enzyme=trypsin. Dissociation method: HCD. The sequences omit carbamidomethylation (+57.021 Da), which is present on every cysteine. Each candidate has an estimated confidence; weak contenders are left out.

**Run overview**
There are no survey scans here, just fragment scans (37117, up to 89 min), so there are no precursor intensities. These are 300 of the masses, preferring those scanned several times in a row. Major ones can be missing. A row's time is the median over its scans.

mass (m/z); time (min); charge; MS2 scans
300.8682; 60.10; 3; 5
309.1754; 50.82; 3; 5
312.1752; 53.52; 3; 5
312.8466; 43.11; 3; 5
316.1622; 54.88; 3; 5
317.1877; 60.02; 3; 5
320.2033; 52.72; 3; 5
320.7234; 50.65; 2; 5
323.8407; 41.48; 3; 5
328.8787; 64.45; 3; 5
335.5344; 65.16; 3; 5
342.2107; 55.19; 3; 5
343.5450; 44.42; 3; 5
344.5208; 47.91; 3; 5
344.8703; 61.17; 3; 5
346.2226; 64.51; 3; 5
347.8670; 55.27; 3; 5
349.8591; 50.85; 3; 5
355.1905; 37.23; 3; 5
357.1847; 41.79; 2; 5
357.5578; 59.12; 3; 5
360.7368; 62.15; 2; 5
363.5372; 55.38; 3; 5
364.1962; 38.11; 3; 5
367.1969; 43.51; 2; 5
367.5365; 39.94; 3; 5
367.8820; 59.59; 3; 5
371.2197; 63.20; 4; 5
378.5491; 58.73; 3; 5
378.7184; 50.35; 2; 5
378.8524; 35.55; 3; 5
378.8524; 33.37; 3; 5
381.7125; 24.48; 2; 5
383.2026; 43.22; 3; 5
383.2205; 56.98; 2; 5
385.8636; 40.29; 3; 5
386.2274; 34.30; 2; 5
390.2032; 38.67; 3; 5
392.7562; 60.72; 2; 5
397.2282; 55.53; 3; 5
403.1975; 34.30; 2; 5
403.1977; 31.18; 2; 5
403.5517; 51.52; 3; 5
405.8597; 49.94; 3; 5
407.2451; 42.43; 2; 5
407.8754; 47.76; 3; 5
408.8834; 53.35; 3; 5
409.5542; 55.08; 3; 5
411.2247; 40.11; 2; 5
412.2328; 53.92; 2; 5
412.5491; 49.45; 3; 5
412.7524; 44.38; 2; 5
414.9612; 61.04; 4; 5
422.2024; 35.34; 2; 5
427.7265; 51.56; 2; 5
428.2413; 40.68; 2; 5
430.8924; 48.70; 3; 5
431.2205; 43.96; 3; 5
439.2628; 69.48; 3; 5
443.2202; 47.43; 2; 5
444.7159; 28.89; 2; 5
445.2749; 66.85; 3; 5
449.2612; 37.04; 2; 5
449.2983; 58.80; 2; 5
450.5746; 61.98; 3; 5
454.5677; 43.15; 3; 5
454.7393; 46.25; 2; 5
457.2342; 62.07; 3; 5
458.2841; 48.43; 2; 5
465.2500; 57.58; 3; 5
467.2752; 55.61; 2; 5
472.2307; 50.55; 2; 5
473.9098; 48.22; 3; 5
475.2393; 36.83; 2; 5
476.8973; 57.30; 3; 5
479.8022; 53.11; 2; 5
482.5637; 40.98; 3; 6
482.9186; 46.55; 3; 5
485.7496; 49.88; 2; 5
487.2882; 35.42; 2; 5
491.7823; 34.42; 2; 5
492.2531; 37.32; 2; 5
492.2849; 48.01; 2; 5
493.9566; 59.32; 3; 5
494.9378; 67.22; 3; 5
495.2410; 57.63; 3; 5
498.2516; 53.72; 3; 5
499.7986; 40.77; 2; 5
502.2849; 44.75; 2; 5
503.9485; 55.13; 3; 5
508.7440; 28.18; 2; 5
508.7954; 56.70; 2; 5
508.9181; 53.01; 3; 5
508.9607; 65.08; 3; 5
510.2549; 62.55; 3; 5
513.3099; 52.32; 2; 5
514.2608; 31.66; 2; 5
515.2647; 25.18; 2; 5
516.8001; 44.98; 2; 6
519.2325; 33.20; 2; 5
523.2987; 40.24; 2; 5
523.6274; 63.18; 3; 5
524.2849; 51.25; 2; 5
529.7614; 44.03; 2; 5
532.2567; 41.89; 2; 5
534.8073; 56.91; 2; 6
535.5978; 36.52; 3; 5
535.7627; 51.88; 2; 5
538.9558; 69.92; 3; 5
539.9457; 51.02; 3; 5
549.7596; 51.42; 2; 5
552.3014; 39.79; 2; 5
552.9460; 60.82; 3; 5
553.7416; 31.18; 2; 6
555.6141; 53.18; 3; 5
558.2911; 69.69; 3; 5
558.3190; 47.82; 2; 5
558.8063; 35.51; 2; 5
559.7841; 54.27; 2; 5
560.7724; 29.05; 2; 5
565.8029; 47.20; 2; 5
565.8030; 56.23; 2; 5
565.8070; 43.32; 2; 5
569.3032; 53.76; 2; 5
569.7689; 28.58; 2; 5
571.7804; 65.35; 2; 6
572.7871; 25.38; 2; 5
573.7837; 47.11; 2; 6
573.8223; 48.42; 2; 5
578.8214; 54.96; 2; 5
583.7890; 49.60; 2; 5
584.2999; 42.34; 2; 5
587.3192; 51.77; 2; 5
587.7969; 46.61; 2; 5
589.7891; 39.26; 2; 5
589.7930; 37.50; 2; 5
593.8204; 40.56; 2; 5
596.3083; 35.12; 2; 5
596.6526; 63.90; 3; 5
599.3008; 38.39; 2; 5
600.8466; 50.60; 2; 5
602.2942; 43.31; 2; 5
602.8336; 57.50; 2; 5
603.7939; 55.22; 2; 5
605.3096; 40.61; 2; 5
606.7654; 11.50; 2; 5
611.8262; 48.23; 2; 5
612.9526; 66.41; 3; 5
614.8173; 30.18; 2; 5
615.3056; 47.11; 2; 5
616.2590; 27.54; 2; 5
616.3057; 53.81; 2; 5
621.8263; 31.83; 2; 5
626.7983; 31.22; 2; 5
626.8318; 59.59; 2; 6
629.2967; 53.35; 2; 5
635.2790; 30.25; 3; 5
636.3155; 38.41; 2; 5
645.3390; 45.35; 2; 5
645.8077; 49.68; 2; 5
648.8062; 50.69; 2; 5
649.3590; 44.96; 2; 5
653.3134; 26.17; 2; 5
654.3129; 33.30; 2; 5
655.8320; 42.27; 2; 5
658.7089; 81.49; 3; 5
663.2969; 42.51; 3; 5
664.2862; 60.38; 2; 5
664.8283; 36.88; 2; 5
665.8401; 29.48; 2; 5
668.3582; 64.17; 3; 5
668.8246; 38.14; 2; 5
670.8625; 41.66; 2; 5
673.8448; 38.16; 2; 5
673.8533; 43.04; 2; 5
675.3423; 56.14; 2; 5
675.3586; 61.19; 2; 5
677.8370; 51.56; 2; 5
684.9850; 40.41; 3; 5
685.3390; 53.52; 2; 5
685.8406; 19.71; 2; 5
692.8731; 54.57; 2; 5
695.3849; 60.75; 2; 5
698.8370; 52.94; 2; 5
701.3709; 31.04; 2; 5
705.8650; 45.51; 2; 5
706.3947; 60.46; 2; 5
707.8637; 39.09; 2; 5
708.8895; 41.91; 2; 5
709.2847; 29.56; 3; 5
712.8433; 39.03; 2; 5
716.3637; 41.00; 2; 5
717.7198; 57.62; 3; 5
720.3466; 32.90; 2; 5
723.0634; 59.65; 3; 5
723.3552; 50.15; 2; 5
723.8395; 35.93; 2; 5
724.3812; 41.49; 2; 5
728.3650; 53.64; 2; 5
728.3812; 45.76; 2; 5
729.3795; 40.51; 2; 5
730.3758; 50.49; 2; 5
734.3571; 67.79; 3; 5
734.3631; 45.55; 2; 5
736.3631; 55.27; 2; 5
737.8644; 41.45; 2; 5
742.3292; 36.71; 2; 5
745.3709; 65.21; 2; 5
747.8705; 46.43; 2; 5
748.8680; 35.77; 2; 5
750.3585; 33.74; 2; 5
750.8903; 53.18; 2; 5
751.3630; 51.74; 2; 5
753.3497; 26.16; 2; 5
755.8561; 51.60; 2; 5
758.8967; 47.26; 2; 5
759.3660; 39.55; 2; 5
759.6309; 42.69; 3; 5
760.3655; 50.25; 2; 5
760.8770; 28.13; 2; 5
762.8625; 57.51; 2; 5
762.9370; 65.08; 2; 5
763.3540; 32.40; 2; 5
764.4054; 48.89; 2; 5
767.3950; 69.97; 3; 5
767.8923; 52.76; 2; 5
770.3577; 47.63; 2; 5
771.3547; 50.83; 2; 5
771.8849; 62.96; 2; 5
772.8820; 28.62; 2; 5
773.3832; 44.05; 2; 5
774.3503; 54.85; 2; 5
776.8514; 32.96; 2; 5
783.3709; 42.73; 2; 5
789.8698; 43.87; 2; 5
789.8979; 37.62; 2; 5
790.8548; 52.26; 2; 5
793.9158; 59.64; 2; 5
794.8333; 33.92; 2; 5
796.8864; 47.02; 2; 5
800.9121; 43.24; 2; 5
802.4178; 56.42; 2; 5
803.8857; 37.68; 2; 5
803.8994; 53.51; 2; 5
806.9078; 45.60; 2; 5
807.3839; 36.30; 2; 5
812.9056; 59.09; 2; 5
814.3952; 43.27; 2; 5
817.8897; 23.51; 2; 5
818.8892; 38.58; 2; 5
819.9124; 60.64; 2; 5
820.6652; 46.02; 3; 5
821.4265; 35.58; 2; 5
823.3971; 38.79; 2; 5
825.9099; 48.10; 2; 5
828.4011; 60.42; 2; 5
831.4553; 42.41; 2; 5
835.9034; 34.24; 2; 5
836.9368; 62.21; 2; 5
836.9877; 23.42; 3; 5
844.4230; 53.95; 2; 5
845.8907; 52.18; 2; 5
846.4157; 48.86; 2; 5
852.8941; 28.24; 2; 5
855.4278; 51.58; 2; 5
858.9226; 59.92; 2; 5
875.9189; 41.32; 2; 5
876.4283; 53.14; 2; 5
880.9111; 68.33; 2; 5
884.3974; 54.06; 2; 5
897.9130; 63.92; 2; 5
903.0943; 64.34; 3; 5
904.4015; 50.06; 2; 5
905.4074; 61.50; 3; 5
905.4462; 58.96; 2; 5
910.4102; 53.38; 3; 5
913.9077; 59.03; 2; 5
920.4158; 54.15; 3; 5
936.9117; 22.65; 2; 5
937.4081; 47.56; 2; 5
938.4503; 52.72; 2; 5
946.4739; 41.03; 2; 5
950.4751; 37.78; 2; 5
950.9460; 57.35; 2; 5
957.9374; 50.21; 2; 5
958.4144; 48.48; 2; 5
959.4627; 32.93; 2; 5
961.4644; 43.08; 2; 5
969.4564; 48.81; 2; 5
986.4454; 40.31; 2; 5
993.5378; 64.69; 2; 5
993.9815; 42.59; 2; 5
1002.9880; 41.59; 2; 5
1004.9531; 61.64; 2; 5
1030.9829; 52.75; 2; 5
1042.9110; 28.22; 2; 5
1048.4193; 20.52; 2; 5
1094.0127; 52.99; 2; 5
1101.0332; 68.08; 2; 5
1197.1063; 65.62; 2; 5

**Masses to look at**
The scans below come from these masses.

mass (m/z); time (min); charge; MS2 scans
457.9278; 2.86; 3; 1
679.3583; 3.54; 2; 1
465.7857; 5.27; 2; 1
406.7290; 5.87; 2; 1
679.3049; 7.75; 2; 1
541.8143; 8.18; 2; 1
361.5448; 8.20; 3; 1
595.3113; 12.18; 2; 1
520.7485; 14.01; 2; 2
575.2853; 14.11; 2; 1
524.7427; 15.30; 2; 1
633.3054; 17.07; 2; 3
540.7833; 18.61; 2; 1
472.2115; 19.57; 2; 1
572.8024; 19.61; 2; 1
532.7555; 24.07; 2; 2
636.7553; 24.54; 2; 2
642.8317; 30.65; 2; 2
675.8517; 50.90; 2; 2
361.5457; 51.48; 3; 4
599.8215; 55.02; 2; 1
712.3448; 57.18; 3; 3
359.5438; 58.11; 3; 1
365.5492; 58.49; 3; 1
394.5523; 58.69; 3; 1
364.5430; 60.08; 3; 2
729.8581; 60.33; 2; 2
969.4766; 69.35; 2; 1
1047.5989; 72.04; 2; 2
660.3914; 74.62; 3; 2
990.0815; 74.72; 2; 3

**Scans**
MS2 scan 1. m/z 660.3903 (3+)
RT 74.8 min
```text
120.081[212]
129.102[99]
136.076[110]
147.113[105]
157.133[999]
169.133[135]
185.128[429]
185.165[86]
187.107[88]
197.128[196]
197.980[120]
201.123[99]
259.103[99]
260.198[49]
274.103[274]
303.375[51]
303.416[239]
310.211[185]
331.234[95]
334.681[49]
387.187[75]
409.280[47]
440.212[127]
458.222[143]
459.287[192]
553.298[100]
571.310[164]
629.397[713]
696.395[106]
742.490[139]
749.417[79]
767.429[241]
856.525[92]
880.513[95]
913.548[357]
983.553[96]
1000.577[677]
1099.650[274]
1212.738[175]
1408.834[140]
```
Candidates: {"AISADLPVLVSGNIGLGAALK": "98%"}
Marked peaks:
```text
120.081[212] ?
129.102[99] y1-H2O
136.076[110] ?
147.113[105] y1
157.133[999] a2
169.133[135] internal-PV-CO
185.128[429] b2
185.165[86] ?
187.107[88] internal-VS
197.128[196] internal-PV
197.980[120] ?
201.123[99] internal-IS
259.103[99] internal-SGN
260.198[49] y2
274.103[274] internal-SAD
303.375[51] ?
303.416[239] ?
310.211[185] internal-LPV
331.234[95] y3
334.681[49] ?
387.187[75] internal-ISAD
409.280[47] internal-PVLV
440.212[127] b5-H2O
458.222[143] b5
459.287[192] y5
553.298[100] b6-H2O
571.310[164] b6
629.397[713] y7
696.395[106] ?
742.490[139] y8
749.417[79] b8-H2O
767.429[241] b8
856.525[92] y9
880.513[95] b9
913.548[357] y10
983.553[96] y11-NH3
1000.577[677] y11
1099.650[274] y12
1212.738[175] y13
1408.834[140] y15
```

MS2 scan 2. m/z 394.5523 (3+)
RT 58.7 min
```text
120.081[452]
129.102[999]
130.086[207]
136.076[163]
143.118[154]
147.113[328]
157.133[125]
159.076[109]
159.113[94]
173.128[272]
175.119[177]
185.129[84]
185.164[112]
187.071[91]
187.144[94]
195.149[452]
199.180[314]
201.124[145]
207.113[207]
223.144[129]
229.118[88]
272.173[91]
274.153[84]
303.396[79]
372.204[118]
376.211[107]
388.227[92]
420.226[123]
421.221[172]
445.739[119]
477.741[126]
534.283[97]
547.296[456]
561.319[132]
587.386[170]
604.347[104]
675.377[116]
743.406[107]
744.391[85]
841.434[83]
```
Candidates: {"ILDAAM(ox)KQFK isolated at M+1": "80%", "other": "20%"}
Marked peaks:
```text
120.081[452] imm F
129.102[999] y1-H2O
130.086[207] y1-NH3
136.076[163] ?
143.118[154] ?
147.113[328] y1
157.133[125] ?
159.076[109] ?
159.113[94] ?
173.128[272] ?
175.119[177] ?
185.129[84] ?
185.164[112] ?
187.071[91] ?
187.144[94] ?
195.149[452] ?
199.180[314] a2
201.124[145] ?
207.113[207] ?
223.144[129] ?
229.118[88] ?
272.173[91] ?
274.153[84] ?
303.396[79] ?
372.204[118] ?
376.211[107] ?
388.227[92] y7-CH4SO(2+)
420.226[123] y7(2+)
421.221[172] ?
445.739[119] y8-CH4SO(2+)
477.741[126] y8(2+)
534.283[97] y9(2+)
547.296[456] ?
561.319[132] ?
587.386[170] ?
604.347[104] ?
675.377[116] ?
743.406[107] ?
744.391[85] ?
841.434[83] ?
```

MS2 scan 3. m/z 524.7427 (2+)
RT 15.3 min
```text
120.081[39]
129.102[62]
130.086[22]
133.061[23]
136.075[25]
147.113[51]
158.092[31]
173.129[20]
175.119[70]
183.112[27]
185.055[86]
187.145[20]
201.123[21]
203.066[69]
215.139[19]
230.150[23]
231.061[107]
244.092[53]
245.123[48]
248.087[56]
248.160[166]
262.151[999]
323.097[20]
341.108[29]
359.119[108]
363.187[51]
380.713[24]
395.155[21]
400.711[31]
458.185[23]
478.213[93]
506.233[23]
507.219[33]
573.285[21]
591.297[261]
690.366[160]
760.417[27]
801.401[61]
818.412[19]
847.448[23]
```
Candidates: {"DDQVLDDTK": "99%"}
Marked peaks:
```text
120.081[39] ?
129.102[62] y1-H2O
130.086[22] y1-NH3
133.061[23] ?
136.075[25] ?
147.113[51] y1
158.092[31] ?
173.129[20] ?
175.119[70] ?
183.112[27] ?
185.055[86] ?
187.145[20] ?
201.123[21] ?
203.066[69] a2
215.139[19] ?
230.150[23] y2-H2O
231.061[107] b2
244.092[53] internal-DQ
245.123[48] ?
248.087[56] ?
248.160[166] y2
262.151[999] ?
323.097[20] ?
341.108[29] b3-H2O
359.119[108] b3
363.187[51] y3
380.713[24] ?
395.155[21] ?
400.711[31] y7-H2O(2+)
458.185[23] b4
478.213[93] y4
506.233[23] ?
507.219[33] ?
573.285[21] y5-H2O
591.297[261] y5
690.366[160] y6
760.417[27] ?
801.401[61] y7-NH3
818.412[19] ?
847.448[23] ?
```

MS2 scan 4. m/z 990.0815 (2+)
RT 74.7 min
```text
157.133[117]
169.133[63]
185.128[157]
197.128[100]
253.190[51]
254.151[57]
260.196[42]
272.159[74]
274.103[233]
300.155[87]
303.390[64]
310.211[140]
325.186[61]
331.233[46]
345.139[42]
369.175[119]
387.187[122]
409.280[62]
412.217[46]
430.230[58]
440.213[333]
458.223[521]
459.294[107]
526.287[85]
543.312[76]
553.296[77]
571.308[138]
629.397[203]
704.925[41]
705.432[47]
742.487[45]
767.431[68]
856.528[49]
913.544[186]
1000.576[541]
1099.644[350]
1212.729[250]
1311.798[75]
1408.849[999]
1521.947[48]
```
The same neutral mass as scan 1, in a different charge state and at about the same time. The peaks in common include that scan's y7, y8, y9, y10, y11, y12, y13 and y15.
Candidates: {"AISADLPVLVSGNIGLGAALK": "98%"}
Marked peaks:
```text
157.133[117] a2
169.133[63] internal-PV-CO
185.128[157] b2
197.128[100] internal-PV
253.190[51] ?
254.151[57] b3-H2O
260.196[42] y2
272.159[74] b3
274.103[233] internal-SAD
300.155[87] internal-ADL
303.390[64] ?
310.211[140] internal-LPV
325.186[61] b4-H2O
331.233[46] y3
345.139[42] ?
369.175[119] ?
387.187[122] internal-ISAD
409.280[62] internal-PVLV
412.217[46] ?
430.230[58] a5
440.213[333] b5-H2O
458.223[521] b5
459.294[107] y5
526.287[85] ?
543.312[76] a6
553.296[77] b6-H2O
571.308[138] b6
629.397[203] y7
704.925[41] y15(2+)
705.432[47] y15(2+) 13C
742.487[45] y8
767.431[68] b8
856.528[49] y9
913.544[186] y10
1000.576[541] y11
1099.644[350] y12
1212.729[250] y13
1311.798[75] y14
1408.849[999] y15
1521.947[48] y16
```

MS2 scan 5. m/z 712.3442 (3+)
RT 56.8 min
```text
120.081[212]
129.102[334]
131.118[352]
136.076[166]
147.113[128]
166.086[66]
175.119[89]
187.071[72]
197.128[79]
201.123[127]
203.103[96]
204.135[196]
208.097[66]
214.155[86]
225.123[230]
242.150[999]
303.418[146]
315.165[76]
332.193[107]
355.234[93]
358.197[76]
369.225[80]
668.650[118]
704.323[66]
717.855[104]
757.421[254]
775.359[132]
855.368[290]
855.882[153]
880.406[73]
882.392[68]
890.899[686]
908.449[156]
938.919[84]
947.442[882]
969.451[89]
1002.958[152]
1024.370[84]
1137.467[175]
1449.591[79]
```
Candidates: {"LQIACDENYRDPTNLQGK": "99%"}
Marked peaks:
```text
120.081[212] ?
129.102[334] y1-H2O
131.118[352] ?
136.076[166] imm Y
147.113[128] y1
166.086[66] ?
175.119[89] ?
187.071[72] ?
197.128[79] ?
201.123[127] ?
203.103[96] ?
204.135[196] y2
208.097[66] ?
214.155[86] a2
225.123[230] b2-NH3
242.150[999] b2
303.418[146] ?
315.165[76] y3-NH3
332.193[107] y3
355.234[93] b3
358.197[76] ?
369.225[80] ?
668.650[118] ?
704.323[66] ?
717.855[104] y12(2+)
757.421[254] y7
775.359[132] ?
855.368[290] ?
855.882[153] ?
880.406[73] ?
882.392[68] y15-NH3(2+)
890.899[686] y15(2+)
908.449[156] ?
938.919[84] ?
947.442[882] y16(2+)
969.451[89] ?
1002.958[152] y17-NH3(2+)
1024.370[84] ?
1137.467[175] ?
1449.591[79] ?
```

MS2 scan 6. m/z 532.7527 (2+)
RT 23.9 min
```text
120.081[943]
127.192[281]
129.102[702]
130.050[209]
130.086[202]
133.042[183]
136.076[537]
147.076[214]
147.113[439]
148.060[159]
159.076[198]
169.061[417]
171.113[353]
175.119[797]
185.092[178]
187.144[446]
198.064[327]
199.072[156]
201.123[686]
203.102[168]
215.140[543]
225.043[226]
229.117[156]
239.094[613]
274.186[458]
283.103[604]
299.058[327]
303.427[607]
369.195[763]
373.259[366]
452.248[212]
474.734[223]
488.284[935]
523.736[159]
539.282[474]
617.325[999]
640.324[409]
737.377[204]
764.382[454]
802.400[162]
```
Candidates: {"EGNFEDVVR": "99%"}
Marked peaks:
```text
120.081[943] imm F
127.192[281] ?
129.102[702] ?
130.050[209] ?
130.086[202] ?
133.042[183] ?
136.076[537] ?
147.076[214] ?
147.113[439] ?
148.060[159] ?
159.076[198] a2
169.061[417] b2-H2O
171.113[353] ?
175.119[797] y1
185.092[178] ?
187.144[446] ?
198.064[327] ?
199.072[156] ?
201.123[686] ?
203.102[168] ?
215.140[543] ?
225.043[226] ?
229.117[156] ?
239.094[613] ?
274.186[458] y2
283.103[604] b3-H2O
299.058[327] ?
303.427[607] ?
369.195[763] ?
373.259[366] y3
452.248[212] ?
474.734[223] ?
488.284[935] y4
523.736[159] ?
539.282[474] ?
617.325[999] y5
640.324[409] ?
737.377[204] ?
764.382[454] y6
802.400[162] ?
```

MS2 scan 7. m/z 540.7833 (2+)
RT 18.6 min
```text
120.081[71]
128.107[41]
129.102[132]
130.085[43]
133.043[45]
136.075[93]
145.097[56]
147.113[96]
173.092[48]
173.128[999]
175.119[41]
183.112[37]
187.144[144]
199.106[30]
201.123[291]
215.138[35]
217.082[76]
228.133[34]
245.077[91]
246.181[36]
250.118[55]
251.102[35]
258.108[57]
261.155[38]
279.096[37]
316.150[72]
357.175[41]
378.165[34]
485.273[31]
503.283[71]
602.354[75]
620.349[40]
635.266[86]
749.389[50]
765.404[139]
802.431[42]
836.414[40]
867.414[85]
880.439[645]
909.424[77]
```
Candidates: {"TVDYVQEVK": "95%"}
Marked peaks:
```text
120.081[71] ?
128.107[41] ?
129.102[132] y1-H2O
130.085[43] y1-NH3
133.043[45] ?
136.075[93] imm Y
145.097[56] ?
147.113[96] y1
173.092[48] ?
173.128[999] a2
175.119[41] ?
183.112[37] b2-H2O
187.144[144] ?
199.106[30] ?
201.123[291] b2
215.138[35] ?
217.082[76] ?
228.133[34] internal-VQ
245.077[91] ?
246.181[36] y2
250.118[55] ?
251.102[35] internal-DY-CO
258.108[57] internal-QE
261.155[38] ?
279.096[37] internal-DY
316.150[72] b3
357.175[41] internal-VQE
378.165[34] internal-VDY
485.273[31] y4-H2O
503.283[71] y4
602.354[75] y5
620.349[40] ?
635.266[86] ?
749.389[50] ?
765.404[139] ?
802.431[42] ?
836.414[40] ?
867.414[85] ?
880.439[645] y7
909.424[77] ?
```

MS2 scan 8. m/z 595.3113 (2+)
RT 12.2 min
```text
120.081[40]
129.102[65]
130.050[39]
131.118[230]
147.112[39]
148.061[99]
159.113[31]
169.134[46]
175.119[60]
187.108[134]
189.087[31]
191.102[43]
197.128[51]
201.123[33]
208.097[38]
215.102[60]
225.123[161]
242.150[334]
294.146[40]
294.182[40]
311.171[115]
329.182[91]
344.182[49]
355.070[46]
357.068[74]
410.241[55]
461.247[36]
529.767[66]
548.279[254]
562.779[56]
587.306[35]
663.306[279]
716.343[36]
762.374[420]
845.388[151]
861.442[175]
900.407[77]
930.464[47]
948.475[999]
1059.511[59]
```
Candidates: {"LQSVVDSSAQR": "99%"}
Marked peaks:
```text
120.081[40] ?
129.102[65] ?
130.050[39] ?
131.118[230] ?
147.112[39] ?
148.061[99] ?
159.113[31] internal-SV-CO
169.134[46] ?
175.119[60] y1
187.108[134] internal-SV
189.087[31] ?
191.102[43] ?
197.128[51] ?
201.123[33] ?
208.097[38] ?
215.102[60] internal-VD
225.123[161] b2-NH3
242.150[334] b2
294.146[40] ?
294.182[40] ?
311.171[115] b3-H2O
329.182[91] b3
344.182[49] ?
355.070[46] ?
357.068[74] ?
410.241[55] b4-H2O
461.247[36] y4
529.767[66] y10-H2O(2+)
548.279[254] y5
562.779[56] ?
587.306[35] ?
663.306[279] y6
716.343[36] ?
762.374[420] y7
845.388[151] ?
861.442[175] y8
900.407[77] ?
930.464[47] y9-H2O
948.475[999] y9
1059.511[59] y10-NH3
```

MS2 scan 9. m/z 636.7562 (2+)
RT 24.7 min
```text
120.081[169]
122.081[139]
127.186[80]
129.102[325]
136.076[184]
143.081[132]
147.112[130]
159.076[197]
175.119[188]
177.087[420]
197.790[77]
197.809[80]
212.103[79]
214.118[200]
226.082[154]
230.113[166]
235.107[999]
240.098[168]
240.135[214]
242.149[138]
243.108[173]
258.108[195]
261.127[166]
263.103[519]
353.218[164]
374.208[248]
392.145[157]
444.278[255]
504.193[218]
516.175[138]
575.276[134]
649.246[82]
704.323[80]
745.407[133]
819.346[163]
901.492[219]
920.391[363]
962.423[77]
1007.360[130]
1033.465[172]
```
Candidates: no confident match

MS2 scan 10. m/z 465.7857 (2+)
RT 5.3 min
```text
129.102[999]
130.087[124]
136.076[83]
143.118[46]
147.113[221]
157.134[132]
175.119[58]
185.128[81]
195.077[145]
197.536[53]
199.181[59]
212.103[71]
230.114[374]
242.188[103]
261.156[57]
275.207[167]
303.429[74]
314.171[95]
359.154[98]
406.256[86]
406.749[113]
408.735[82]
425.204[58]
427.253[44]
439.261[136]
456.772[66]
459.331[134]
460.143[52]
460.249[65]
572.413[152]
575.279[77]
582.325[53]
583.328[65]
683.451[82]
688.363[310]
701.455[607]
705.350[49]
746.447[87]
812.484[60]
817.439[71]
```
Candidates: {"TQEIAIKK": "99%"}
Marked peaks:
```text
129.102[999] y1-H2O
130.087[124] y1-NH3
136.076[83] ?
143.118[46] ?
147.113[221] y1
157.134[132] internal-IA-CO
175.119[58] ?
185.128[81] internal-IA
195.077[145] ?
197.536[53] ?
199.181[59] ?
212.103[71] b2-H2O
230.114[374] b2
242.188[103] internal-IK
261.156[57] ?
275.207[167] y2
303.429[74] ?
314.171[95] internal-EIA
359.154[98] b3
406.256[86] y7-H2O(2+)
406.749[113] y7-NH3(2+)
408.735[82] ?
425.204[58] ?
427.253[44] internal-EIAI
439.261[136] ?
456.772[66] ?
459.331[134] y4
460.143[52] ?
460.249[65] ?
572.413[152] y5
575.279[77] ?
582.325[53] ?
583.328[65] ?
683.451[82] y6-H2O
688.363[310] ?
701.455[607] y6
705.350[49] ?
746.447[87] ?
812.484[60] y7-NH3
817.439[71] ?
```

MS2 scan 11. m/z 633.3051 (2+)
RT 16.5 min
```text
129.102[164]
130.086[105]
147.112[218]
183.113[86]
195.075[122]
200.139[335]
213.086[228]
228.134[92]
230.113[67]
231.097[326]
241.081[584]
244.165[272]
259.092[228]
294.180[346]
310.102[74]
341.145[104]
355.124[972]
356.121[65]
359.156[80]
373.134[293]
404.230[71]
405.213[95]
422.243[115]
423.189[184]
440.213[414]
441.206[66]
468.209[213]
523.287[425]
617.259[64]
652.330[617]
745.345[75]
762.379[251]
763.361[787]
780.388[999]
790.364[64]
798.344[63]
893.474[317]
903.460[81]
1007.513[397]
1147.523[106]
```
Candidates: {"EENIQETQFK": "99%"}
Marked peaks:
```text
129.102[164] y1-H2O
130.086[105] y1-NH3
147.112[218] y1
183.113[86] ?
195.075[122] ?
200.139[335] internal-NI-CO
213.086[228] ?
228.134[92] internal-NI
230.113[67] internal-TQ
231.097[326] a2
241.081[584] b2-H2O
244.165[272] ?
259.092[228] b2
294.180[346] y2
310.102[74] ?
341.145[104] internal-QET-H2O
355.124[972] b3-H2O
356.121[65] ?
359.156[80] internal-QET
373.134[293] b3
404.230[71] y3-H2O
405.213[95] y3-NH3
422.243[115] y3
423.189[184] ?
440.213[414] ?
441.206[66] ?
468.209[213] b4-H2O
523.287[425] y4
617.259[64] ?
652.330[617] y5
745.345[75] ?
762.379[251] y6-H2O
763.361[787] y6-NH3
780.388[999] y6
790.364[64] ?
798.344[63] ?
893.474[317] y7
903.460[81] ?
1007.513[397] y8
1147.523[106] ?
```

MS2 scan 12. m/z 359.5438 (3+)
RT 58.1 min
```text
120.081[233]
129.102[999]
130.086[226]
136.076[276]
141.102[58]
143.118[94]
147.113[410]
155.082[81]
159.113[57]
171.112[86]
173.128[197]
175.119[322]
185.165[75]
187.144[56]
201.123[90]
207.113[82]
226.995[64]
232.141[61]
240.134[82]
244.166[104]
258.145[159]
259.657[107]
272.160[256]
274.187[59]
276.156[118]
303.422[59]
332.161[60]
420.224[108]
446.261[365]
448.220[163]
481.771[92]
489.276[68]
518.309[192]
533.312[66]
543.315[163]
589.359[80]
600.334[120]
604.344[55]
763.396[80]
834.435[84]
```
Candidates: {"IKAYGPGLEK isolated at M+1": "99%"}
Marked peaks:
```text
120.081[233] ?
129.102[999] y1-H2O
130.086[226] y1-NH3
136.076[276] imm Y
141.102[58] ?
143.118[94] ?
147.113[410] y1
155.082[81] ?
159.113[57] ?
171.112[86] ?
173.128[197] ?
175.119[322] ?
185.165[75] ?
187.144[56] ?
201.123[90] ?
207.113[82] ?
226.995[64] ?
232.141[61] ?
240.134[82] ?
244.166[104] ?
258.145[159] y2-H2O
259.657[107] ?
272.160[256] y5(2+)
274.187[59] ?
276.156[118] y2
303.422[59] ?
332.161[60] ?
420.224[108] internal-KAYG
446.261[365] y4
448.220[163] ?
481.771[92] y9(2+)
489.276[68] ?
518.309[192] ?
533.312[66] b5
543.315[163] y5
589.359[80] ?
600.334[120] y6
604.344[55] ?
763.396[80] y7
834.435[84] y8
```

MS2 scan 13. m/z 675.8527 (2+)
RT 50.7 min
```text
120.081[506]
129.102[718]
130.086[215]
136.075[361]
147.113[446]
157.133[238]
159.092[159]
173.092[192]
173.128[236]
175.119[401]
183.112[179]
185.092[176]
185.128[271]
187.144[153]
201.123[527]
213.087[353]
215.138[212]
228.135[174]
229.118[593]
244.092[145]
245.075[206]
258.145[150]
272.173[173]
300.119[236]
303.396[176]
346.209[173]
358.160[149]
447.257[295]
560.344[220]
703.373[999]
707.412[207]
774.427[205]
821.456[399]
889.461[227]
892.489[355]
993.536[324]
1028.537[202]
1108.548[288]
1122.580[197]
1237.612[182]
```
Candidates: {"LDETANFLTAQK": "99%"}
Marked peaks:
```text
120.081[506] imm F
129.102[718] y1-H2O
130.086[215] y1-NH3
136.075[361] ?
147.113[446] y1
157.133[238] ?
159.092[159] ?
173.092[192] internal-TA
173.128[236] ?
175.119[401] ?
183.112[179] ?
185.092[176] ?
185.128[271] ?
187.144[153] internal-LT-CO
201.123[527] a2
213.087[353] ?
215.138[212] internal-LT
228.135[174] ?
229.118[593] b2
244.092[145] ?
245.075[206] internal-DE
258.145[150] y2-NH3
272.173[173] ?
300.119[236] ?
303.396[176] ?
346.209[173] y3
358.160[149] b3
447.257[295] y4
560.344[220] y5
703.373[999] ?
707.412[207] y6
774.427[205] ?
821.456[399] y7
889.461[227] ?
892.489[355] y8
993.536[324] y9
1028.537[202] ?
1108.548[288] ?
1122.580[197] y10
1237.612[182] y11
```

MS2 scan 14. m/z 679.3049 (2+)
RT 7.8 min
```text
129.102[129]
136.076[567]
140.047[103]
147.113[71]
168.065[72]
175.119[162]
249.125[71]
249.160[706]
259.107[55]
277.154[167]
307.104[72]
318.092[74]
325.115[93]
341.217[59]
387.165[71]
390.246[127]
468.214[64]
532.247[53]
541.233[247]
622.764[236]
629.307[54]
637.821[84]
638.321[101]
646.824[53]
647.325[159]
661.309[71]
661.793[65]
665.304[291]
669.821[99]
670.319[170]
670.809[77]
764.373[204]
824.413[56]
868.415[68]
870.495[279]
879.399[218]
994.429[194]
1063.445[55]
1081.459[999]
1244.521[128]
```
Candidates: {"LYSDDVCDSKR": "99%"}
Marked peaks:
```text
129.102[129] ?
136.076[567] imm Y
140.047[103] ?
147.113[71] ?
168.065[72] ?
175.119[162] y1
249.125[71] ?
249.160[706] a2
259.107[55] ?
277.154[167] b2
307.104[72] ?
318.092[74] internal-SDD
325.115[93] ?
341.217[59] ?
387.165[71] ?
390.246[127] y3
468.214[64] ?
532.247[53] ?
541.233[247] y9(2+)
622.764[236] y10(2+)
629.307[54] ?
637.821[84] ?
638.321[101] ?
646.824[53] ?
647.325[159] ?
661.309[71] ?
661.793[65] ?
665.304[291] y5
669.821[99] ?
670.319[170] ?
670.809[77] ?
764.373[204] y6
824.413[56] ?
868.415[68] ?
870.495[279] ?
879.399[218] y7
994.429[194] y8
1063.445[55] y9-H2O
1081.459[999] y9
1244.521[128] y10
```

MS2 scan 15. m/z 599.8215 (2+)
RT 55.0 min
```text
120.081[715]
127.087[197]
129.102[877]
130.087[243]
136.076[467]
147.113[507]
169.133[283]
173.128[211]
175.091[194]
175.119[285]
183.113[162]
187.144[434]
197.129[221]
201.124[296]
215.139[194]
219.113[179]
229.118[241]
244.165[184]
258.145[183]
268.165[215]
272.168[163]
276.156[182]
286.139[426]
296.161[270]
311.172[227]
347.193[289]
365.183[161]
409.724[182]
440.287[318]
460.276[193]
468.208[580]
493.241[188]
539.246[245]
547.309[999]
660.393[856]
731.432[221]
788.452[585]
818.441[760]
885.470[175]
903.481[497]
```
Candidates: {"(pyro)-QALDGAISLAEK": "99%"}
Marked peaks:
```text
120.081[715] ?
127.087[197] ?
129.102[877] y1-H2O
130.087[243] y1-NH3
136.076[467] ?
147.113[507] y1
169.133[283] ?
173.128[211] internal-IS-CO
175.091[194] ?
175.119[285] ?
183.113[162] internal-IS-H2O
187.144[434] ?
197.129[221] ?
201.124[296] internal-IS
215.139[194] ?
219.113[179] ?
229.118[241] internal-LD
244.165[184] ?
258.145[183] y2-H2O
268.165[215] a3
272.168[163] ?
276.156[182] y2
286.139[426] internal-LDG
296.161[270] b3
311.172[227] ?
347.193[289] y3
365.183[161] ?
409.724[182] ?
440.287[318] ?
460.276[193] y4
468.208[580] b5
493.241[188] ?
539.246[245] b6
547.309[999] y5
660.393[856] y6
731.432[221] y7
788.452[585] y8
818.441[760] ?
885.470[175] y9-H2O
903.481[497] y9
```

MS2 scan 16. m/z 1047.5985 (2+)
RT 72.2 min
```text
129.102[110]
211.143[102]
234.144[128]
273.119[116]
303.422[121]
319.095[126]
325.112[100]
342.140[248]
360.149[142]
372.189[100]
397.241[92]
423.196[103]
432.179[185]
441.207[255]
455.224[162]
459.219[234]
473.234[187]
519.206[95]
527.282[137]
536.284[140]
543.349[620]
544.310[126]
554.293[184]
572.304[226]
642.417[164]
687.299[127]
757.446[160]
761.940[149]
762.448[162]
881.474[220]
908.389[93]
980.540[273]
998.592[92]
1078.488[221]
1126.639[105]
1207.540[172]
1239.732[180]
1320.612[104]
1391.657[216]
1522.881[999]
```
Candidates: {"LSSGGAVPSVLQQIDVPLVSK": "90%"}
Marked peaks:
```text
129.102[110] y1-H2O
211.143[102] internal-PL
234.144[128] y2
273.119[116] internal-SGGA
303.422[121] ?
319.095[126] ?
325.112[100] ?
342.140[248] ?
360.149[142] ?
372.189[100] ?
397.241[92] internal-PSVL
423.196[103] ?
432.179[185] ?
441.207[255] ?
455.224[162] b6-H2O
459.219[234] ?
473.234[187] b6
519.206[95] ?
527.282[137] ?
536.284[140] ?
543.349[620] y5
544.310[126] a7
554.293[184] b7-H2O
572.304[226] b7
642.417[164] y6
687.299[127] ?
757.446[160] y7
761.940[149] y14(2+)
762.448[162] y14(2+) 13C
881.474[220] ?
908.389[93] ?
980.540[273] ?
998.592[92] y9
1078.488[221] ?
1126.639[105] y10
1207.540[172] ?
1239.732[180] y11
1320.612[104] ?
1391.657[216] ?
1522.881[999] y14
```

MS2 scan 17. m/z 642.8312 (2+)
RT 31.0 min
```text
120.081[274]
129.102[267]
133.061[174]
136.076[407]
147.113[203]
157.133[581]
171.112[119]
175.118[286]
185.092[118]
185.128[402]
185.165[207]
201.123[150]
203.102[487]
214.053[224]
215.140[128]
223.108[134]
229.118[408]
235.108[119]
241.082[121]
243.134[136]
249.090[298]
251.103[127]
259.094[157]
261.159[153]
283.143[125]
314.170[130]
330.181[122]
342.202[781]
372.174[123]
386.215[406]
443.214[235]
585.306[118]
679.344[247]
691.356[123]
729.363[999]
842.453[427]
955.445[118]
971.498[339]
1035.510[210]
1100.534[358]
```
Candidates: {"AIEELSGAQPNR": "99%"}
Marked peaks:
```text
120.081[274] ?
129.102[267] ?
133.061[174] ?
136.076[407] ?
147.113[203] ?
157.133[581] a2
171.112[119] ?
175.118[286] y1
185.092[118] ?
185.128[402] b2
185.165[207] ?
201.123[150] internal-LS
203.102[487] ?
214.053[224] ?
215.140[128] internal-IE-CO
223.108[134] ?
229.118[408] ?
235.108[119] ?
241.082[121] internal-EE-H2O
243.134[136] internal-IE
249.090[298] ?
251.103[127] ?
259.094[157] internal-EE
261.159[153] ?
283.143[125] ?
314.170[130] b3
330.181[122] ?
342.202[781] ?
372.174[123] internal-IEE
386.215[406] y3
443.214[235] b4
585.306[118] y5
679.344[247] ?
691.356[123] ?
729.363[999] y7
842.453[427] y8
955.445[118] ?
971.498[339] y9
1035.510[210] ?
1100.534[358] y10
```

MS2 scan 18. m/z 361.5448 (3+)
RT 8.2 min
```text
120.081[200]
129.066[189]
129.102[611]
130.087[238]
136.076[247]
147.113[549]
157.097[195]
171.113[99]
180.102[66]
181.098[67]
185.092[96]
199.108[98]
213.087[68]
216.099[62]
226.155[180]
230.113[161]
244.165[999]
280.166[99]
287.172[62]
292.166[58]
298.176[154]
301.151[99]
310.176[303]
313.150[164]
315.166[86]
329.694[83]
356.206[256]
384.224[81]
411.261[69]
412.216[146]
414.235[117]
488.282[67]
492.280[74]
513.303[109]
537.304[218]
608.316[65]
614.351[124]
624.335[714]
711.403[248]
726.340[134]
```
Candidates: {"GAPTVLKGDPK": "99%"}
Marked peaks:
```text
120.081[200] ?
129.066[189] b2
129.102[611] y1-H2O
130.087[238] y1-NH3
136.076[247] ?
147.113[549] y1
157.097[195] ?
171.113[99] ?
180.102[66] y3(2+)
181.098[67] ?
185.092[96] ?
199.108[98] ?
213.087[68] ?
216.099[62] ?
226.155[180] y2-H2O
230.113[161] ?
244.165[999] y2
280.166[99] internal-PTV-H2O
287.172[62] ?
292.166[58] ?
298.176[154] internal-PTV
301.151[99] internal-KGD
310.176[303] ?
313.150[164] ?
315.166[86] ?
329.694[83] ?
356.206[256] ?
384.224[81] ?
411.261[69] internal-PTVL
412.216[146] ?
414.235[117] internal-LKGD
488.282[67] ?
492.280[74] ?
513.303[109] y10(2+)
537.304[218] ?
608.316[65] ?
614.351[124] ?
624.335[714] ?
711.403[248] ?
726.340[134] ?
```

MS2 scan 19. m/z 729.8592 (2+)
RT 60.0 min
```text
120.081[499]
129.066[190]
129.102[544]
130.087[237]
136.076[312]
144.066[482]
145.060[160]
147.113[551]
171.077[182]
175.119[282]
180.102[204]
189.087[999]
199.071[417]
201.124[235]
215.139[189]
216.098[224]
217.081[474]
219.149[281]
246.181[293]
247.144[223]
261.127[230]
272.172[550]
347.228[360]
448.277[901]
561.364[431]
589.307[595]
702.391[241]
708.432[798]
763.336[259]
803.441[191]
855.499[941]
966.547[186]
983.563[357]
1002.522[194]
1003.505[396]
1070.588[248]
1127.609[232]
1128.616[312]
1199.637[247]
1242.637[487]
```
Candidates: {"VFFDM(ox)TIGGTAAGR": "90%"}
Marked peaks:
```text
120.081[499] imm F
129.066[190] ?
129.102[544] ?
130.087[237] ?
136.076[312] ?
144.066[482] ?
145.060[160] ?
147.113[551] ?
171.077[182] ?
175.119[282] y1
180.102[204] ?
189.087[999] ?
199.071[417] ?
201.124[235] ?
215.139[189] ?
216.098[224] ?
217.081[474] ?
219.149[281] a2
246.181[293] ?
247.144[223] b2
261.127[230] ?
272.172[550] ?
347.228[360] ?
448.277[901] ?
561.364[431] ?
589.307[595] y7
702.391[241] y8
708.432[798] ?
763.336[259] ?
803.441[191] y9
855.499[941] ?
966.547[186] ?
983.563[357] ?
1002.522[194] ?
1003.505[396] ?
1070.588[248] ?
1127.609[232] ?
1128.616[312] ?
1199.637[247] ?
1242.637[487] ?
```

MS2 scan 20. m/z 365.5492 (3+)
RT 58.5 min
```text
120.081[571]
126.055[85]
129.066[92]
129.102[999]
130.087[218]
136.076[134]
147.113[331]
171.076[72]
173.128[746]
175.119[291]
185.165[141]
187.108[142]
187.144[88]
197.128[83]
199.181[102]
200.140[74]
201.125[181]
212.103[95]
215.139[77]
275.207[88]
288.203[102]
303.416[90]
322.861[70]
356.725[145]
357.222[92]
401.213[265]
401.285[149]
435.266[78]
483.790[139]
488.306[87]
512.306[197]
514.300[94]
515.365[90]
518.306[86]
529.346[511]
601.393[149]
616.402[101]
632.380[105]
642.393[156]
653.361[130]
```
Candidates: {"AGPNIKIPER": "99%"}
Marked peaks:
```text
120.081[571] ?
126.055[85] ?
129.066[92] b2
129.102[999] ?
130.087[218] ?
136.076[134] ?
147.113[331] ?
171.076[72] ?
173.128[746] ?
175.119[291] y1
185.165[141] ?
187.108[142] ?
187.144[88] ?
197.128[83] ?
199.181[102] ?
200.140[74] ?
201.125[181] ?
212.103[95] ?
215.139[77] ?
275.207[88] ?
288.203[102] ?
303.416[90] ?
322.861[70] y8(3+)
356.725[145] ?
357.222[92] ?
401.213[265] y3
401.285[149] ?
435.266[78] y7(2+)
483.790[139] y8(2+)
488.306[87] ?
512.306[197] y9(2+)
514.300[94] y4
515.365[90] ?
518.306[86] ?
529.346[511] ?
601.393[149] ?
616.402[101] ?
632.380[105] ?
642.393[156] y5
653.361[130] ?
```

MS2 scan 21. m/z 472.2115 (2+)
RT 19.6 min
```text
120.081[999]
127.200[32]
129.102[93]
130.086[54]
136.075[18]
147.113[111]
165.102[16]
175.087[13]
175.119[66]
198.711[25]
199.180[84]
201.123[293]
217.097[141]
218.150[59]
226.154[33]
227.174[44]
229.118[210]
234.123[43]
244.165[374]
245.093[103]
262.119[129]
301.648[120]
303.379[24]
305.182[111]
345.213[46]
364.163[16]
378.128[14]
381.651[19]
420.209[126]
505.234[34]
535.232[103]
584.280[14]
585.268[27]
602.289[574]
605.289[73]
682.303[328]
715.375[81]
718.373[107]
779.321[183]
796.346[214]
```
Candidates: {"FNFDDSAK": "99%"}
Marked peaks:
```text
120.081[999] imm F
127.200[32] ?
129.102[93] y1-H2O
130.086[54] y1-NH3
136.075[18] ?
147.113[111] y1
165.102[16] ?
175.087[13] ?
175.119[66] ?
198.711[25] ?
199.180[84] ?
201.123[293] y2-NH3
217.097[141] ?
218.150[59] y2
226.154[33] ?
227.174[44] ?
229.118[210] ?
234.123[43] a2
244.165[374] ?
245.093[103] b2-NH3
262.119[129] b2
301.648[120] ?
303.379[24] ?
305.182[111] y3
345.213[46] ?
364.163[16] ?
378.128[14] internal-FDD
381.651[19] ?
420.209[126] y4
505.234[34] ?
535.232[103] y5
584.280[14] ?
585.268[27] ?
602.289[574] ?
605.289[73] ?
682.303[328] y6
715.375[81] ?
718.373[107] ?
779.321[183] y7-NH3
796.346[214] y7
```

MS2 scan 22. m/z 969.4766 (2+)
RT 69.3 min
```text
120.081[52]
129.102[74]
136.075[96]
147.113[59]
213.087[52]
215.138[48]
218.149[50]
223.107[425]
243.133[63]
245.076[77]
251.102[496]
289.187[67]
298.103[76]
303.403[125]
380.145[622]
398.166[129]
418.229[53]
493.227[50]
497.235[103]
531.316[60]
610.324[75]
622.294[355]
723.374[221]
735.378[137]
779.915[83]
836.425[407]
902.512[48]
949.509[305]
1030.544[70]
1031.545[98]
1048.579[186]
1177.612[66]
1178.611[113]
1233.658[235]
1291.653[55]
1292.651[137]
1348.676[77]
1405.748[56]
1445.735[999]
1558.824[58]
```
Candidates: unknown

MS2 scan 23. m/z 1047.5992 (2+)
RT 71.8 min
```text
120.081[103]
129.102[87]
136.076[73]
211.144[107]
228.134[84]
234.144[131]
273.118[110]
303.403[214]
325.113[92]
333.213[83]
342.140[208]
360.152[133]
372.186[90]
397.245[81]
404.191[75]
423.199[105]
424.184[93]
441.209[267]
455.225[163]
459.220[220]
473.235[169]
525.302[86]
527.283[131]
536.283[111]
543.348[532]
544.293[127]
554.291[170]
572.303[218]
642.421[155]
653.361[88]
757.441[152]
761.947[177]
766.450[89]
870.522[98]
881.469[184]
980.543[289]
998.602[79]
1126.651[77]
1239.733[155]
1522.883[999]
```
The same precursor as scan 16 and at about the same time. Recurring here: scan 16's y5, y6, y7, y9, y10, y11, y14 and y14(2+).
Candidates: {"LSSGGAVPSVLQQIDVPLVSK": "99%"}
Marked peaks:
```text
120.081[103] ?
129.102[87] y1-H2O
136.076[73] ?
211.144[107] internal-PL
228.134[84] internal-GAV
234.144[131] y2
273.118[110] internal-SGGA
303.403[214] ?
325.113[92] ?
333.213[83] y3
342.140[208] ?
360.152[133] ?
372.186[90] ?
397.245[81] internal-PSVL
404.191[75] ?
423.199[105] ?
424.184[93] ?
441.209[267] ?
455.225[163] b6-H2O
459.220[220] ?
473.235[169] b6
525.302[86] internal-PSVLQ
527.283[131] ?
536.283[111] ?
543.348[532] y5
544.293[127] ?
554.291[170] b7-H2O
572.303[218] b7
642.421[155] y6
653.361[88] internal-PSVLQQ
757.441[152] y7
761.947[177] y14(2+)
766.450[89] ?
870.522[98] y8
881.469[184] ?
980.543[289] ?
998.602[79] y9
1126.651[77] y10
1239.733[155] y11
1522.883[999] y14
```

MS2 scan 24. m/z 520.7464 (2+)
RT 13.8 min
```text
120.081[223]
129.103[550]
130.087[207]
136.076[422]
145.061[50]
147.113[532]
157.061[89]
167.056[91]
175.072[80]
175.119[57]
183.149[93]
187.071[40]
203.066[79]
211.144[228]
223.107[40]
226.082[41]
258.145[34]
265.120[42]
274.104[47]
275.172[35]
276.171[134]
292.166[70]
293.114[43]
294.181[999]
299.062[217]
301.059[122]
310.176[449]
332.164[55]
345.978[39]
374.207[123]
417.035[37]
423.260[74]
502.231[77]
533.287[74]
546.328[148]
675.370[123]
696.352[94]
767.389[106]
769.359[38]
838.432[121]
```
Candidates: {"SGEAYCVVR": "90%"}
Marked peaks:
```text
120.081[223] ?
129.103[550] ?
130.087[207] ?
136.076[422] imm Y
145.061[50] b2
147.113[532] ?
157.061[89] ?
167.056[91] ?
175.072[80] ?
175.119[57] y1
183.149[93] ?
187.071[40] ?
203.066[79] ?
211.144[228] ?
223.107[40] ?
226.082[41] ?
258.145[34] ?
265.120[42] ?
274.104[47] b3
275.172[35] ?
276.171[134] ?
292.166[70] ?
293.114[43] ?
294.181[999] ?
299.062[217] ?
301.059[122] ?
310.176[449] ?
332.164[55] ?
345.978[39] ?
374.207[123] ?
417.035[37] ?
423.260[74] ?
502.231[77] ?
533.287[74] y4
546.328[148] ?
675.370[123] ?
696.352[94] y5
767.389[106] y6
769.359[38] ?
838.432[121] ?
```

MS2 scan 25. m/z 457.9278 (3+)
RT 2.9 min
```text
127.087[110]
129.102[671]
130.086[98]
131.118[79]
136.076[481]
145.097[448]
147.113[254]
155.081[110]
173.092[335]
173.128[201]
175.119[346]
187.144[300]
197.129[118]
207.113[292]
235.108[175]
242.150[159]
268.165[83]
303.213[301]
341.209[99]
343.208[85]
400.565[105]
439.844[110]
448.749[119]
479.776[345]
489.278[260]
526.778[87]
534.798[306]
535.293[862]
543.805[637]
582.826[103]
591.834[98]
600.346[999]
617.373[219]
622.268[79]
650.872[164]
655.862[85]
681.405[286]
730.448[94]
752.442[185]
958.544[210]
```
Candidates: {"ATLQNNLKGEKR": "99%"}
Marked peaks:
```text
127.087[110] ?
129.102[671] ?
130.086[98] ?
131.118[79] ?
136.076[481] ?
145.097[448] a2
147.113[254] ?
155.081[110] b2-H2O
173.092[335] b2
173.128[201] ?
175.119[346] y1
187.144[300] ?
197.129[118] ?
207.113[292] ?
235.108[175] ?
242.150[159] internal-LQ
268.165[83] b3-H2O
303.213[301] y2
341.209[99] ?
343.208[85] ?
400.565[105] y10(3+)
439.844[110] ?
448.749[119] ?
479.776[345] y8(2+)
489.278[260] y4
526.778[87] b10-NH3(2+)
534.798[306] y9-H2O(2+)
535.293[862] ?
543.805[637] y9(2+)
582.826[103] ?
591.834[98] y10-NH3(2+)
600.346[999] y10(2+)
617.373[219] y5
622.268[79] ?
650.872[164] y11(2+)
655.862[85] ?
681.405[286] ?
730.448[94] ?
752.442[185] ?
958.544[210] y8
```

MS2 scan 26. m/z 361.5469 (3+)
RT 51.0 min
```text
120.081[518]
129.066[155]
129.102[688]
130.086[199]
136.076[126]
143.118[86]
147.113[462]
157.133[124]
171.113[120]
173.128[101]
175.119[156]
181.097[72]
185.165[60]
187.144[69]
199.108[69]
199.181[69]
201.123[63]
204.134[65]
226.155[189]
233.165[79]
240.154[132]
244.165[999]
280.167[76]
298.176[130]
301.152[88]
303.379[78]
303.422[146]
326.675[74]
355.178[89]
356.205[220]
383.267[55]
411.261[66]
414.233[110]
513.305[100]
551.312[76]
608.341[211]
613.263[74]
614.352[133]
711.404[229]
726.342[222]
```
Same precursor as scan 18, but 43 min later. Shared peaks include that scan's b2, y1, y2 and y10(2+).
Candidates: {"GAPTVLKGDPK": "90%"}
Marked peaks:
```text
120.081[518] ?
129.066[155] b2
129.102[688] y1-H2O
130.086[199] y1-NH3
136.076[126] ?
143.118[86] ?
147.113[462] y1
157.133[124] ?
171.113[120] ?
173.128[101] ?
175.119[156] ?
181.097[72] ?
185.165[60] ?
187.144[69] ?
199.108[69] ?
199.181[69] ?
201.123[63] ?
204.134[65] ?
226.155[189] y2-H2O
233.165[79] ?
240.154[132] ?
244.165[999] y2
280.167[76] internal-PTV-H2O
298.176[130] internal-PTV
301.152[88] internal-KGD
303.379[78] ?
303.422[146] ?
326.675[74] ?
355.178[89] ?
356.205[220] ?
383.267[55] ?
411.261[66] internal-PTVL
414.233[110] internal-LKGD
513.305[100] y10(2+)
551.312[76] ?
608.341[211] ?
613.263[74] ?
614.352[133] ?
711.404[229] ?
726.342[222] ?
```

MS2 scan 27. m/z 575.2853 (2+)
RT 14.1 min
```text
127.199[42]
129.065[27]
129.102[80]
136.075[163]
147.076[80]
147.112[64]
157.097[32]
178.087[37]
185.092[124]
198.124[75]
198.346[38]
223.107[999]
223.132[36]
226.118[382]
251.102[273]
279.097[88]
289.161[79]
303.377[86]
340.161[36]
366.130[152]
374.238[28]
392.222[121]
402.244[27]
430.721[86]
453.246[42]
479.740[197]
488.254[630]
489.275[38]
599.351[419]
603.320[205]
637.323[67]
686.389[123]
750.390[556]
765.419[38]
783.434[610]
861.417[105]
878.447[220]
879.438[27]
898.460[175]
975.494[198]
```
Candidates: {"SSPQFNSINR": "99%"}
Marked peaks:
```text
127.199[42] ?
129.065[27] ?
129.102[80] ?
136.075[163] ?
147.076[80] a2
147.112[64] ?
157.097[32] ?
178.087[37] ?
185.092[124] ?
198.124[75] ?
198.346[38] ?
223.107[999] ?
223.132[36] ?
226.118[382] ?
251.102[273] ?
279.097[88] ?
289.161[79] y2
303.377[86] ?
340.161[36] ?
366.130[152] ?
374.238[28] ?
392.222[121] ?
402.244[27] y3
430.721[86] y7-H2O(2+)
453.246[42] ?
479.740[197] y8-NH3(2+)
488.254[630] y8(2+)
489.275[38] y4
599.351[419] ?
603.320[205] y5
637.323[67] ?
686.389[123] ?
750.390[556] y6
765.419[38] ?
783.434[610] ?
861.417[105] b8
878.447[220] y7
879.438[27] ?
898.460[175] ?
975.494[198] y8
```
Another precursor seems to contribute: SYDPSPQNIK [z=2] - 147.112 -> y1, 251.102 -> b2, 366.130 -> b3, 374.238 -> y3, 599.351 -> y5, 783.434 -> y7, 898.460 -> y8

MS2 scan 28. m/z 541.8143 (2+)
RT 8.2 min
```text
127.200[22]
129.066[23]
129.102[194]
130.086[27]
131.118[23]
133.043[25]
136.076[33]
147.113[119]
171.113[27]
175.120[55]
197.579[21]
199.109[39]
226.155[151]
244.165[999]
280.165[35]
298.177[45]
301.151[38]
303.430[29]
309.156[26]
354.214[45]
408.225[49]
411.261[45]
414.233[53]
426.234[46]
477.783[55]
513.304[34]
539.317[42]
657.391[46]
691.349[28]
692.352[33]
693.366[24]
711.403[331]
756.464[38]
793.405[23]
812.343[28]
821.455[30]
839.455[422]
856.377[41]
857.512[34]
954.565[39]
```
The same neutral mass as scan 18, in a different charge state and at about the same time. Shared peaks include scan 18's b2, y1, y2 and y10(2+).
Candidates: {"GAPTVLKGDPK": "99%"}
Marked peaks:
```text
127.200[22] ?
129.066[23] b2
129.102[194] y1-H2O
130.086[27] y1-NH3
131.118[23] ?
133.043[25] ?
136.076[33] ?
147.113[119] y1
171.113[27] internal-PT-CO
175.120[55] ?
197.579[21] ?
199.109[39] internal-PT
226.155[151] y2-H2O
244.165[999] y2
280.165[35] internal-PTV-H2O
298.177[45] internal-PTV
301.151[38] internal-KGD
303.430[29] ?
309.156[26] b4-H2O
354.214[45] ?
408.225[49] b5-H2O
411.261[45] internal-PTVL
414.233[53] internal-LKGD
426.234[46] b5
477.783[55] y9(2+)
513.304[34] y10(2+)
539.317[42] b6
657.391[46] y6
691.349[28] ?
692.352[33] ?
693.366[24] ?
711.403[331] ?
756.464[38] y7
793.405[23] ?
812.343[28] ?
821.455[30] b9-H2O
839.455[422] b9
856.377[41] ?
857.512[34] y8
954.565[39] y9
```

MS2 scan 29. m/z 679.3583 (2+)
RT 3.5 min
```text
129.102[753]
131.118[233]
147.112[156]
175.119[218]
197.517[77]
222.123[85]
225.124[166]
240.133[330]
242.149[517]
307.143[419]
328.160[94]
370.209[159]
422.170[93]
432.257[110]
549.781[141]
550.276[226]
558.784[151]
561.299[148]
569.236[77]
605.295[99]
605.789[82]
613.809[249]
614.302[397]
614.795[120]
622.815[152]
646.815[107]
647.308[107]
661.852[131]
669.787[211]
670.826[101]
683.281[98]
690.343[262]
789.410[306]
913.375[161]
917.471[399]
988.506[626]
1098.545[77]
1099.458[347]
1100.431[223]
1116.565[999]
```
Candidates: {"IQQAQVEEKER": "99%"}
Marked peaks:
```text
129.102[753] ?
131.118[233] ?
147.112[156] ?
175.119[218] y1
197.517[77] ?
222.123[85] ?
225.124[166] b2-NH3
240.133[330] ?
242.149[517] b2
307.143[419] ?
328.160[94] internal-QQA
370.209[159] b3
422.170[93] ?
432.257[110] y3
549.781[141] y9-H2O(2+)
550.276[226] y9-NH3(2+)
558.784[151] y9(2+)
561.299[148] y4
569.236[77] ?
605.295[99] ?
605.789[82] ?
613.809[249] y10-H2O(2+)
614.302[397] y10-NH3(2+)
614.795[120] ?
622.815[152] y10(2+)
646.815[107] ?
647.308[107] ?
661.852[131] ?
669.787[211] ?
670.826[101] ?
683.281[98] ?
690.343[262] y5
789.410[306] y6
913.375[161] ?
917.471[399] y7
988.506[626] y8
1098.545[77] y9-H2O
1099.458[347] ?
1100.431[223] ?
1116.565[999] y9
```

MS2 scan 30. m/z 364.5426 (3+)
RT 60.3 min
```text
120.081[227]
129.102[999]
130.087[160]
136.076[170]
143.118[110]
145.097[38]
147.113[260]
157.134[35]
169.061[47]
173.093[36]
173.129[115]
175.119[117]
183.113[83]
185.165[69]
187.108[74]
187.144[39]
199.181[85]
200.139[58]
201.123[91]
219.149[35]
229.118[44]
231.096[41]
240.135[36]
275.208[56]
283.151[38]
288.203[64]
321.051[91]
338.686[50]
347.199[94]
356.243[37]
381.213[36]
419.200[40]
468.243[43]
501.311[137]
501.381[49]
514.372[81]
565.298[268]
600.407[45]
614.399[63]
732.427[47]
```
Candidates: {"EGLVKPSSFK": "99%"}
Marked peaks:
```text
120.081[227] imm F
129.102[999] y1-H2O
130.087[160] y1-NH3
136.076[170] ?
143.118[110] ?
145.097[38] ?
147.113[260] y1
157.134[35] ?
169.061[47] b2-H2O
173.093[36] ?
173.129[115] ?
175.119[117] ?
183.113[83] ?
185.165[69] ?
187.108[74] ?
187.144[39] ?
199.181[85] ?
200.139[58] ?
201.123[91] ?
219.149[35] ?
229.118[44] ?
231.096[41] ?
240.135[36] ?
275.208[56] ?
283.151[38] y5(2+)
288.203[64] ?
321.051[91] ?
338.686[50] y6-NH3(2+)
347.199[94] y6(2+)
356.243[37] ?
381.213[36] y3
419.200[40] ?
468.243[43] y4
501.311[137] ?
501.381[49] ?
514.372[81] ?
565.298[268] y5
600.407[45] ?
614.399[63] ?
732.427[47] ?
```

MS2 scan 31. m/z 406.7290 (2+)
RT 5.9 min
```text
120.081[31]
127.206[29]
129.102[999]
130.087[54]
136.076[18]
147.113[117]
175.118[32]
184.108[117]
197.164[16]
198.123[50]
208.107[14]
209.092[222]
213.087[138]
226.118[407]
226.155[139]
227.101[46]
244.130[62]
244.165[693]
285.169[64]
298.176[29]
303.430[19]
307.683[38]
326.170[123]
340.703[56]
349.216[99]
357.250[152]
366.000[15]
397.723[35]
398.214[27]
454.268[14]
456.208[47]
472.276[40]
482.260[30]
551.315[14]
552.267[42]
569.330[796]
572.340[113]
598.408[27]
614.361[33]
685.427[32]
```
Candidates: {"DKPDLPK": "95%"}
Marked peaks:
```text
120.081[31] ?
127.206[29] ?
129.102[999] y1-H2O
130.087[54] y1-NH3
136.076[18] ?
147.113[117] y1
175.118[32] ?
184.108[117] ?
197.164[16] ?
198.123[50] ?
208.107[14] ?
209.092[222] ?
213.087[138] internal-PD
226.118[407] b2-H2O
226.155[139] y2-H2O
227.101[46] b2-NH3
244.130[62] b2
244.165[693] y2
285.169[64] y5(2+)
298.176[29] ?
303.430[19] ?
307.683[38] ?
326.170[123] internal-PDL
340.703[56] y6-NH3(2+)
349.216[99] y6(2+)
357.250[152] y3
366.000[15] ?
397.723[35] prec-H2O(2+)
398.214[27] prec-NH3(2+)
454.268[14] y4-H2O
456.208[47] b4
472.276[40] y4
482.260[30] ?
551.315[14] y5-H2O
552.267[42] b5-NH3
569.330[796] y5
572.340[113] ?
598.408[27] ?
614.361[33] ?
685.427[32] ?
```

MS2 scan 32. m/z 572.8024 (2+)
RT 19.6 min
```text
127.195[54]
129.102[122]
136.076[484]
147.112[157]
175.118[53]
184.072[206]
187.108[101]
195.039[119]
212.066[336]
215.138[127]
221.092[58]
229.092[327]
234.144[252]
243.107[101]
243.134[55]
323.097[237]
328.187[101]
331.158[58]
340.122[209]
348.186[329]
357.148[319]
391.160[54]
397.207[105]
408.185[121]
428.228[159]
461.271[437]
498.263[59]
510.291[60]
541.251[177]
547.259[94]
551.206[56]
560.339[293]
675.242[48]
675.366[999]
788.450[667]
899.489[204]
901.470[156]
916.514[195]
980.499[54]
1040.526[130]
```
Candidates: {"NNQIDVLNSK": "99%"}
Marked peaks:
```text
127.195[54] ?
129.102[122] y1-H2O
136.076[484] ?
147.112[157] y1
175.118[53] ?
184.072[206] ?
187.108[101] ?
195.039[119] ?
212.066[336] b2-NH3
215.138[127] ?
221.092[58] ?
229.092[327] b2
234.144[252] y2
243.107[101] internal-NQ
243.134[55] ?
323.097[237] ?
328.187[101] internal-IDV
331.158[58] y3-NH3
340.122[209] b3-NH3
348.186[329] y3
357.148[319] b3
391.160[54] ?
397.207[105] ?
408.185[121] ?
428.228[159] ?
461.271[437] y4
498.263[59] ?
510.291[60] ?
541.251[177] ?
547.259[94] ?
551.206[56] ?
560.339[293] y5
675.242[48] ?
675.366[999] y6
788.450[667] y7
899.489[204] y8-NH3
901.470[156] ?
916.514[195] y8
980.499[54] ?
1040.526[130] ?
```

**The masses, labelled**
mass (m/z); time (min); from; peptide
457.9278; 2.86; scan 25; ATLQNNLKGEKR
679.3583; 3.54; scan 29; IQQAQVEEKER
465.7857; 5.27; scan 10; TQEIAIKK
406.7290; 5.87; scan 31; DKPDLPK
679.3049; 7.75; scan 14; LYSDDVCDSKR
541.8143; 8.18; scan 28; GAPTVLKGDPK
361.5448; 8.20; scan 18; GAPTVLKGDPK
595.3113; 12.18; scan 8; LQSVVDSSAQR
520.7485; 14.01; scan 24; SGEAYCVVR
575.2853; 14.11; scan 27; SSPQFNSINR
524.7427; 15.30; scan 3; DDQVLDDTK
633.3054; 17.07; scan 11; EENIQETQFK
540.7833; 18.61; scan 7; TVDYVQEVK
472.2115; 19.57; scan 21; FNFDDSAK
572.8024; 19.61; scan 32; NNQIDVLNSK
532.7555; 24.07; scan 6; EGNFEDVVR
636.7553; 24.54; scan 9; unknown
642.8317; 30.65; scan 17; AIEELSGAQPNR
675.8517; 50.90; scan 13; LDETANFLTAQK
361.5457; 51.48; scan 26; GAPTVLKGDPK
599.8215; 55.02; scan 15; (pyro)-QALDGAISLAEK
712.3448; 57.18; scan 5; LQIACDENYRDPTNLQGK
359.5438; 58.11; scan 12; IKAYGPGLEK isolated at M+1
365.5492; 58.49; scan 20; AGPNIKIPER
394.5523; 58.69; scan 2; ILDAAM(ox)KQFK isolated at M+1 (uncertain)
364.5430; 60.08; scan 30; EGLVKPSSFK
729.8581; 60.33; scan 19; VFFDM(ox)TIGGTAAGR
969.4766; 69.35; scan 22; unknown
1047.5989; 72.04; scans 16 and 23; LSSGGAVPSVLQQIDVPLVSK
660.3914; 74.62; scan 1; AISADLPVLVSGNIGLGAALK
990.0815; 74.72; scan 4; AISADLPVLVSGNIGLGAALK